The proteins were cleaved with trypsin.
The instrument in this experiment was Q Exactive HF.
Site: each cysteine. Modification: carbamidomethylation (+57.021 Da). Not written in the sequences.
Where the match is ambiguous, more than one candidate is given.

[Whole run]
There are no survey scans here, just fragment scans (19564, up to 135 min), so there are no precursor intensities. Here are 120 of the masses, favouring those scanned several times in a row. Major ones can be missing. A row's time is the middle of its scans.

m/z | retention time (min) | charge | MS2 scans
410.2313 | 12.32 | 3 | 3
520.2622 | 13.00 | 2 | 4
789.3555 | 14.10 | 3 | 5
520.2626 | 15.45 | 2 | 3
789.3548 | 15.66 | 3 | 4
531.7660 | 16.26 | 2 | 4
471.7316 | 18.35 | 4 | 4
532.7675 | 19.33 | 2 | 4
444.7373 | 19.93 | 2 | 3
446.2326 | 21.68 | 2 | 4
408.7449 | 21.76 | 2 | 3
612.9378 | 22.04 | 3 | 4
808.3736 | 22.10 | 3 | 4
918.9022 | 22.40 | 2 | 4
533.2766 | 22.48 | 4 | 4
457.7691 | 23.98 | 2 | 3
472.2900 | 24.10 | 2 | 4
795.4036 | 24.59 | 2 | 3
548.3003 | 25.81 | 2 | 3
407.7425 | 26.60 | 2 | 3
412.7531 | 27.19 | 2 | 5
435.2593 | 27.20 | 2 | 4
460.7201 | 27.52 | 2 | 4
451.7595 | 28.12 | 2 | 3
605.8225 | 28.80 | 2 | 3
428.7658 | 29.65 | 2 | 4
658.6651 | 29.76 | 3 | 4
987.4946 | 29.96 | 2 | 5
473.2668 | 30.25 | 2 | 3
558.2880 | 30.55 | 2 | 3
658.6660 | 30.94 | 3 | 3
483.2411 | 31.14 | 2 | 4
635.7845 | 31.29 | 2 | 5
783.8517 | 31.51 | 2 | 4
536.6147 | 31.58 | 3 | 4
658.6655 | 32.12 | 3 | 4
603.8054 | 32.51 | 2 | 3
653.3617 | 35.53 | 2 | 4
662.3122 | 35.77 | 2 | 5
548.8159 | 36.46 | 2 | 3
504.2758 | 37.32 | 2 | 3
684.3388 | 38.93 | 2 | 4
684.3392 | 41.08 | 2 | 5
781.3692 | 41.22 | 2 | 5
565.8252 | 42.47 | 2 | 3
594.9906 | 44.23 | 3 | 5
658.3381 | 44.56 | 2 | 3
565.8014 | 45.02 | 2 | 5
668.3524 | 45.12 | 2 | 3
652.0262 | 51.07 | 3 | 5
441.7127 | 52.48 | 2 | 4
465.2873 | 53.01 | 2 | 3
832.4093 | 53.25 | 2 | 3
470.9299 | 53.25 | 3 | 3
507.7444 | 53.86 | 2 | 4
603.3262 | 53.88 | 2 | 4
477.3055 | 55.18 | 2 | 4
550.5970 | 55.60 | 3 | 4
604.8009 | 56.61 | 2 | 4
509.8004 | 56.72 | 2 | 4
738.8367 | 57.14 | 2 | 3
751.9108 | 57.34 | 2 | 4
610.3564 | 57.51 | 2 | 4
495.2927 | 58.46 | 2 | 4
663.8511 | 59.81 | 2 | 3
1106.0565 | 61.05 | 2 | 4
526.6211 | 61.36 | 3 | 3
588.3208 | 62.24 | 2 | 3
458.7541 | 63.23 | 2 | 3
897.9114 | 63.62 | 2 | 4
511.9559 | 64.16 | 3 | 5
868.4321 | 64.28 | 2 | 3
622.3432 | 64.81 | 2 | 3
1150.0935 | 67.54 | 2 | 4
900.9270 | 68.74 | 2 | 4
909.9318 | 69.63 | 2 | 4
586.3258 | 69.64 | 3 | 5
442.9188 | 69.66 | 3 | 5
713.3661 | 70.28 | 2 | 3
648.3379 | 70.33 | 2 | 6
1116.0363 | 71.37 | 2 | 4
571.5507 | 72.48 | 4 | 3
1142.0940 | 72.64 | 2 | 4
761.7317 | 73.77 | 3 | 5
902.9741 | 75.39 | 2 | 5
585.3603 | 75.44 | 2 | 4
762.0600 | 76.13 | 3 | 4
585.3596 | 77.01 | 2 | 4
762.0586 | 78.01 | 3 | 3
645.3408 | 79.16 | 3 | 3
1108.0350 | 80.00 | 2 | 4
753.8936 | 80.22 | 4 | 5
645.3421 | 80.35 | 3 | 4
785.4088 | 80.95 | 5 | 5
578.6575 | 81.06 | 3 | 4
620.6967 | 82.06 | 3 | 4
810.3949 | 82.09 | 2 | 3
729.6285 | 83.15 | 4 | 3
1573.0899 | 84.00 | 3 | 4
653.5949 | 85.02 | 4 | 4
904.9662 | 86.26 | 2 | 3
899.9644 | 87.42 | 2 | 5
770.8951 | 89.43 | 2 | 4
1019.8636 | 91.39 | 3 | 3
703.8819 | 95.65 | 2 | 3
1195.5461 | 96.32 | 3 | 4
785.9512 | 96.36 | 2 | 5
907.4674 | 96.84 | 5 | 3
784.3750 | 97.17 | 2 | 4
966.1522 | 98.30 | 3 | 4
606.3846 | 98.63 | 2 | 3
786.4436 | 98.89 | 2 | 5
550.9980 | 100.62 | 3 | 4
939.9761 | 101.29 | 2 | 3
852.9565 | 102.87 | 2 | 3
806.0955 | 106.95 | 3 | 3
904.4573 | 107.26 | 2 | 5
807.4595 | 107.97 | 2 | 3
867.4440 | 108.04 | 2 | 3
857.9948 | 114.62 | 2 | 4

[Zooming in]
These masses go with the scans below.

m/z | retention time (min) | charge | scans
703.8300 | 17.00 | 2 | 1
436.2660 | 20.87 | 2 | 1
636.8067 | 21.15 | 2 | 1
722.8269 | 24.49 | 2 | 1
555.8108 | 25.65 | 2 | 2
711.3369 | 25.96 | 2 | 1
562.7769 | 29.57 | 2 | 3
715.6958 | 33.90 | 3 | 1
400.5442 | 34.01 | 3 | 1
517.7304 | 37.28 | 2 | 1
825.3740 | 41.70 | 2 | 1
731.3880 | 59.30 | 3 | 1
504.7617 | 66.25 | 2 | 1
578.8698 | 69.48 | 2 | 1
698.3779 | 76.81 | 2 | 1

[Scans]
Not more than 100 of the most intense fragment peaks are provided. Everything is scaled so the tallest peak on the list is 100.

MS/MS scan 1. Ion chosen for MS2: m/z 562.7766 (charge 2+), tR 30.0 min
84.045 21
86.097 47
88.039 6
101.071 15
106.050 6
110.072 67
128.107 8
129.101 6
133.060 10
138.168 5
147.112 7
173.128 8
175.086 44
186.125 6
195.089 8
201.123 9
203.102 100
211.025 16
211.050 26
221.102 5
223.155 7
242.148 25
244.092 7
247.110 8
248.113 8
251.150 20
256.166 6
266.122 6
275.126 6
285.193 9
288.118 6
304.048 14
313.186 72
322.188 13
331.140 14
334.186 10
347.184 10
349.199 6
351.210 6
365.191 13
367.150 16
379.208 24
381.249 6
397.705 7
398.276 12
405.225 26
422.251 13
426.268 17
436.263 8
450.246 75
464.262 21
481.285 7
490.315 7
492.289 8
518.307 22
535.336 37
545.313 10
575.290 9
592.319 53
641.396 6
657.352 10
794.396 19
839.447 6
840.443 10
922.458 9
Fragment matches: no assignments
Likeliest peptide: no confident match

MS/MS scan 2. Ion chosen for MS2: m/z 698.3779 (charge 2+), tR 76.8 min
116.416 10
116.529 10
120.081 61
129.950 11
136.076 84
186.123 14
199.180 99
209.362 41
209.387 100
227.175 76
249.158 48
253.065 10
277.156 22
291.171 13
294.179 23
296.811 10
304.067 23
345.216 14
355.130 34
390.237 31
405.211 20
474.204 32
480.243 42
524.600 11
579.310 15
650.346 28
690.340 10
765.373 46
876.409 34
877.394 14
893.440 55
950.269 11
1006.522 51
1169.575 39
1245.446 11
Fragment matches:
199.180 a2
136.076 imm(Y)
227.175 b2
120.081 imm(F)
893.440 y8
1006.522 y9
765.373 y7
480.243 y4
1169.575 y10
876.409 y8-NH3
390.237 b3
650.346 y6
294.179 y2
277.156 y2-NH3
405.211 y3-H2O
579.310 y5
Likeliest peptide: LLYLQDAVGEFK
Conf.: confident, 99%
Next best: none close

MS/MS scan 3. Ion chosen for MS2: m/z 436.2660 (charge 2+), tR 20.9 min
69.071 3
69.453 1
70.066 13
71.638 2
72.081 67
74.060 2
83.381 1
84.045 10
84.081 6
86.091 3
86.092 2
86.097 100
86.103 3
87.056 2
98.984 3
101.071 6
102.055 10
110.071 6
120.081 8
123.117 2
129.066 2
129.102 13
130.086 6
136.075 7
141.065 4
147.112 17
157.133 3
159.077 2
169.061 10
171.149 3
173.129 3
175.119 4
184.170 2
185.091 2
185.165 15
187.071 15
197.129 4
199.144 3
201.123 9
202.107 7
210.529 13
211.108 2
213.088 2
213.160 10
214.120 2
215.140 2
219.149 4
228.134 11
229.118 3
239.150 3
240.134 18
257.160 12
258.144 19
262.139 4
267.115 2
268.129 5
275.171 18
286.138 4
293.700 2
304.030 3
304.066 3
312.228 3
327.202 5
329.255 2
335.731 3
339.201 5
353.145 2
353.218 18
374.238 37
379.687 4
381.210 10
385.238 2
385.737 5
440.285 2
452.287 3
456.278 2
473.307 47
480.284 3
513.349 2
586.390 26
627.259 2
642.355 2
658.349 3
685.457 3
Fragment matches:
86.097 imm(L/I)
72.081 imm(V)
473.307 y4
374.238 y3
586.390 y5
258.144 a3
275.171 y2
147.112 y1
185.165 VI-CO internal
187.071 b2
129.102 y1-H2O
257.160 y2-H2O
228.134 VQ internal
102.055 a1
381.210 b4-H2O
213.160 VI internal
169.061 b2-H2O
84.045 imm(E-H2O)
101.071 imm(Q)
84.081 imm(K-NH3)
130.086 y1-NH3
268.129 b3-H2O
327.202 VVQ internal
286.138 b3
199.144 VV internal
312.228 VIV internal
685.457 y6
171.149 VV-CO internal
480.284 b5-H2O
159.077 a2
293.700 y5^2+
456.278 y4-NH3
440.285 IVVQ internal
Likeliest peptide: EGVIVVQK
Conf.: confident, 99%
Next best: none close

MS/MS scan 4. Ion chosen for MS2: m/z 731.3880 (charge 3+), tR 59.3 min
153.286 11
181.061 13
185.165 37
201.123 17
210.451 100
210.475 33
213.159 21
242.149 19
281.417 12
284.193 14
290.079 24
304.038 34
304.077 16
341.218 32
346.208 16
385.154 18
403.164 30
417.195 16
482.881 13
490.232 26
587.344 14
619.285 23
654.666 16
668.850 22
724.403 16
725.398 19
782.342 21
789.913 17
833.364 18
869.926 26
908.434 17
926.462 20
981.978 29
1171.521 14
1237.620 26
Fragment matches:
185.165 a2
341.218 b3
403.164 LCE internal
981.978 y16-NH3^2+
869.926 y14^2+
1237.620 y10
668.850 y11^2+
213.159 b2
926.462 y15^2+
725.398 y12^2+
385.154 LCE-H2O internal
789.913 y13^2+
724.403 y6
346.208 y3
587.344 y5
Likeliest peptide: LVQLCELVEQQQHIQAQK
Conf.: confident, 99%
Next best: none close

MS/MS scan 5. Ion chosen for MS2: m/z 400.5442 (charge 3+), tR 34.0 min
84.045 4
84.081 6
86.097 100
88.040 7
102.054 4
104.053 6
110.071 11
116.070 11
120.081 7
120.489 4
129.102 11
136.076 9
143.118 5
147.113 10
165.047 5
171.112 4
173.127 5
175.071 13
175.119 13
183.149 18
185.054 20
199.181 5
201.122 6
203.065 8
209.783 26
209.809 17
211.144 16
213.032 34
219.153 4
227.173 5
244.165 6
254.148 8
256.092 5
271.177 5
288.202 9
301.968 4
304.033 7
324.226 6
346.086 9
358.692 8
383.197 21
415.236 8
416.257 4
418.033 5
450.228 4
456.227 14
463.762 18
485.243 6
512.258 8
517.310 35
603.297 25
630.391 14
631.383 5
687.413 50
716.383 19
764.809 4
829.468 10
Fragment matches:
86.097 imm(L/I)
603.297 y5
185.054 b2-H2O
716.383 y6
183.149 PL-CO internal
463.762 y8^2+
211.144 PL internal
456.227 y4
175.119 y1
175.071 a2
110.071 imm(H)
829.468 y7
358.692 y6^2+
203.065 b2
415.236 y7^2+
88.040 a1
120.081 imm(F)
324.226 PLL internal
227.173 LL internal
199.181 LL-CO internal
256.092 b3-H2O
Likeliest peptide: DSAPLLFHGSR
Conf.: confident, 99%
Next best: none close

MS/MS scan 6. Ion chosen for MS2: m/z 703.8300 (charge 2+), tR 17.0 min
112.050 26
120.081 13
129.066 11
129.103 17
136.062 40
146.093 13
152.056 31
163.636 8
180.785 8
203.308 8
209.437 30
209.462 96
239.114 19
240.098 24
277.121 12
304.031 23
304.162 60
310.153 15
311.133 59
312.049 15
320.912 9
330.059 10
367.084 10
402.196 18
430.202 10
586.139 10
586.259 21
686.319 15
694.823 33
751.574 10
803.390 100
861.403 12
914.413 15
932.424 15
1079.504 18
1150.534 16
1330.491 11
Fragment matches:
803.390 y8
311.133 b3-NH3
694.823 p-H2O^2+
240.098 b2-NH3
586.259 b5-H2O
239.114 b2-H2O
402.196 y8^2+
1079.504 y10
129.103 y1-H2O
1150.534 y11
914.413 y9-H2O
310.153 y6^2+
932.424 y9
120.081 imm(F)
Likeliest peptide: QQAFEPSAENSAK
Conf.: fairly confident, 90%
Next best: none close

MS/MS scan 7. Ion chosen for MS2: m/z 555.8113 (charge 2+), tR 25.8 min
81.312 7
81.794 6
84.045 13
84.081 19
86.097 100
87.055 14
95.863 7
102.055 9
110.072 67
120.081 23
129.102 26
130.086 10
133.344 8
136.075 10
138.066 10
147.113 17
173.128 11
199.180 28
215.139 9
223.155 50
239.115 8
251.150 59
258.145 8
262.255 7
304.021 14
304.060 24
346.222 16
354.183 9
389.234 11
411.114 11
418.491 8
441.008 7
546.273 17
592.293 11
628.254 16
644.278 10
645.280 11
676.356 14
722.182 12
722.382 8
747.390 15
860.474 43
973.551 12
Fragment matches:
86.097 imm(L/I)
110.072 imm(H)
251.150 b2
223.155 a2
860.474 y8
129.102 y1-H2O
84.081 imm(K-NH3)
147.113 y1
346.222 b3-H2O
747.390 y7
676.356 y6
84.045 imm(E-H2O)
973.551 y9
389.234 y3
130.086 y1-NH3
102.055 imm(E)
722.382 b7
258.145 y2-H2O
Likeliest peptide: HLLATADLEK
Conf.: confident, 99%
Next best: none close

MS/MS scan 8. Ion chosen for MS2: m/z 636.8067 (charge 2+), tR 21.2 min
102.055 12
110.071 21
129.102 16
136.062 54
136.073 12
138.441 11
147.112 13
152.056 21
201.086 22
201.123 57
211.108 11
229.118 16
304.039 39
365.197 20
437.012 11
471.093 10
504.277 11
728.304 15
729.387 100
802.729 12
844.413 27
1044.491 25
Fragment matches:
729.387 y6
201.123 a2
844.413 y7
1044.491 y9
201.086 AE internal
365.197 y6^2+
229.118 b2
102.055 a1
504.277 y4
211.108 b2-H2O
Likeliest peptide: EVAEDPQTLDR
Conf.: fairly confident, 90%
Next best: none close

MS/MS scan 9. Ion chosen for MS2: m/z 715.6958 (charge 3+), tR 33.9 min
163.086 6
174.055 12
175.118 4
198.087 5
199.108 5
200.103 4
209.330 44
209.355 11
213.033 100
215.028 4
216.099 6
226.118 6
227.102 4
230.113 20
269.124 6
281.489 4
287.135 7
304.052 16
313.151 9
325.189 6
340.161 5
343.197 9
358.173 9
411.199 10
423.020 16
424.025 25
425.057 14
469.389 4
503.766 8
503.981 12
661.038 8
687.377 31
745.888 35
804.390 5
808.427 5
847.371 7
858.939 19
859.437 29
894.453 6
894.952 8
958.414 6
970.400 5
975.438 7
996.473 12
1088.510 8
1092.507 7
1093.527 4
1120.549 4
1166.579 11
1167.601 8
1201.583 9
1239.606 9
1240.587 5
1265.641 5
Fragment matches:
745.888 y14^2+
687.377 y6
859.437 y8
858.939 y16^2+
996.473 y9
1166.579 y11
411.199 b6-H2O
358.173 b5
894.952 y17^2+ isotope
287.135 b4
216.099 b3
269.124 b4-H2O
325.189 PQV internal
894.453 y17^2+
340.161 b5-H2O
198.087 b3-H2O
1265.641 y12
200.103 GAA internal
175.118 y1
Likeliest peptide: ASGAAAPEPQVGLHGDPSLSQR
Conf.: confident, 99%
Next best: none close

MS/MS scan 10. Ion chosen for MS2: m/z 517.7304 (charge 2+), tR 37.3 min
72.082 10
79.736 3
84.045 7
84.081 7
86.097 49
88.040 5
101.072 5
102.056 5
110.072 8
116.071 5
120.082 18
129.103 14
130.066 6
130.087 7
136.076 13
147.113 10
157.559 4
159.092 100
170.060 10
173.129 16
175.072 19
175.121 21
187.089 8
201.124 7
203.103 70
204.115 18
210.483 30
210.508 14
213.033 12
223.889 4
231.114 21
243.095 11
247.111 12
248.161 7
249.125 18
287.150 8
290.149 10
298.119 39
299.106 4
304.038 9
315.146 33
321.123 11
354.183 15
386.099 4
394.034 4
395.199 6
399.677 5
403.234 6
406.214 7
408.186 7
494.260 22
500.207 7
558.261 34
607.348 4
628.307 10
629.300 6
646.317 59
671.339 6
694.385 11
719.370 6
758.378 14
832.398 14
Fragment matches:
159.092 imm(W)
646.317 y5
86.097 imm(L/I)
175.121 y1
175.072 a2
832.398 y6
290.149 y2
628.307 y5-H2O
84.045 imm(E-H2O)
629.300 y5-NH3
403.234 y3
102.056 imm(E)
88.040 a1
Likeliest peptide: DSWENLDR
Conf.: fairly confident, 95%
Next best: none close

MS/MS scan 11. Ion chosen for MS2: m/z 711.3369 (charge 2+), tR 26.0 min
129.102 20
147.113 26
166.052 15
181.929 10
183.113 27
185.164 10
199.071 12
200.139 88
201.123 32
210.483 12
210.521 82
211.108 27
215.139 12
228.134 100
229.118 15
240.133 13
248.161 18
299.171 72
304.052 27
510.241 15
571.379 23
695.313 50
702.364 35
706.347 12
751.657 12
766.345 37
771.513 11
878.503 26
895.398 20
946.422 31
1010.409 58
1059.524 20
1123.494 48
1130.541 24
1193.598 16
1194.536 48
Fragment matches:
228.134 b2
200.139 a2
299.171 b3
1010.409 y9
695.313 y6
1194.536 y11
1123.494 y10
766.345 y7
201.123 LD-CO internal
946.422 y9-CH4SO
211.108 b2-NH3
1130.541 y11-CH4SO
895.398 y8
166.052 y1
510.241 y4
229.118 LD internal
Likeliest peptide: NLALDEAGQRSTM[Oxidation]
Conf.: confident, 99%
Next best: none close

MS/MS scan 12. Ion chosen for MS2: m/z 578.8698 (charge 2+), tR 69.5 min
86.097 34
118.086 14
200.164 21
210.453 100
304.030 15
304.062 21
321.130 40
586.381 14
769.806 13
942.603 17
Fragment matches:
86.097 imm(L/I)
942.603 y10
586.381 y6
Likeliest peptide: LTSLGVVGALVK
Conf.: tentative, 60%
Next best: none close

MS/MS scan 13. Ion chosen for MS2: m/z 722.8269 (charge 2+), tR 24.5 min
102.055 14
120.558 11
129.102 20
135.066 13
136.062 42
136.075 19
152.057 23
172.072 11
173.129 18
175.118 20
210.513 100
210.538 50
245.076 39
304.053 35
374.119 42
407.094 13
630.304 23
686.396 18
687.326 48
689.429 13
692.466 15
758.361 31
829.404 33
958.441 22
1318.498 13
Fragment matches:
687.326 y7
374.119 b3
245.076 b2
829.404 y9
758.361 y8
630.304 y6
958.441 y10
129.102 y1-H2O
102.055 imm(E)
Likeliest peptide: DEELEAAGPADEAK
Conf.: confident, 99%
Next best: none close

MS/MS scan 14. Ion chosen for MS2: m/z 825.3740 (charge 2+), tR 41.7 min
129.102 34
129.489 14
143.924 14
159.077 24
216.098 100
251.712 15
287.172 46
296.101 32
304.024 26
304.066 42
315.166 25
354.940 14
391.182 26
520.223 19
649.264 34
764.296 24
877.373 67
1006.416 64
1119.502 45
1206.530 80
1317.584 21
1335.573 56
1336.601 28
Fragment matches:
216.098 b3
1206.530 y10
877.373 y7
1006.416 y8
1335.573 y11
287.172 a4
1119.502 y9
649.264 y5
129.102 y1-H2O
391.182 y3
315.166 b4
159.077 b2
764.296 y6
1317.584 y11-H2O
520.223 y4
Likeliest peptide: TGGVESLELDEEDEK
Conf.: confident, 99%
Next best: none close

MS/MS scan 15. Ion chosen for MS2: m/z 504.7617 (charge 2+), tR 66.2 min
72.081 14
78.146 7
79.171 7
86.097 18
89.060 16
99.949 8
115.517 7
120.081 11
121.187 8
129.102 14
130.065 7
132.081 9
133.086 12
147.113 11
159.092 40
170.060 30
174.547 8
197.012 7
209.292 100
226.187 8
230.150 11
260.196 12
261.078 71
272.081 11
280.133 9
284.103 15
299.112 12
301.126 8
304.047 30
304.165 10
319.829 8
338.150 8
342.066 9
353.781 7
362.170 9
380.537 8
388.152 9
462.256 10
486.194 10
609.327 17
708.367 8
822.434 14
Fragment matches:
159.092 imm(W)
609.327 y5
284.103 b2-NH3
129.102 y1-H2O
72.081 imm(V)
822.434 y7
230.150 y2-H2O
147.113 y1
120.081 imm(F)
462.256 y4
362.170 VFD internal
301.126 b2
Likeliest peptide: WNVFDVTK
Conf.: confident, 99%
Next best: none close

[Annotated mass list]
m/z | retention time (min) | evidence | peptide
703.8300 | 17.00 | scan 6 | QQAFEPSAENSAK
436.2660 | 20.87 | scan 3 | EGVIVVQK
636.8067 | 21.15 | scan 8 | EVAEDPQTLDR
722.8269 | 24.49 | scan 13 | DEELEAAGPADEAK
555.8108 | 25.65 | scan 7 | HLLATADLEK
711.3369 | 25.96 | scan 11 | NLALDEAGQRSTM[Oxidation]
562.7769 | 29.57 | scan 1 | unknown
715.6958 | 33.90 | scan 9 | ASGAAAPEPQVGLHGDPSLSQR
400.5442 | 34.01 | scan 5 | DSAPLLFHGSR
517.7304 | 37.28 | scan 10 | DSWENLDR
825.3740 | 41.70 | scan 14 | TGGVESLELDEEDEK
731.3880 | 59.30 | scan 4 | LVQLCELVEQQQHIQAQK
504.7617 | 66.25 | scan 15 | WNVFDVTK
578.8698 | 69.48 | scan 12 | LTSLGVVGALVK (uncertain)
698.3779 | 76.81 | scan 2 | LLYLQDAVGEFK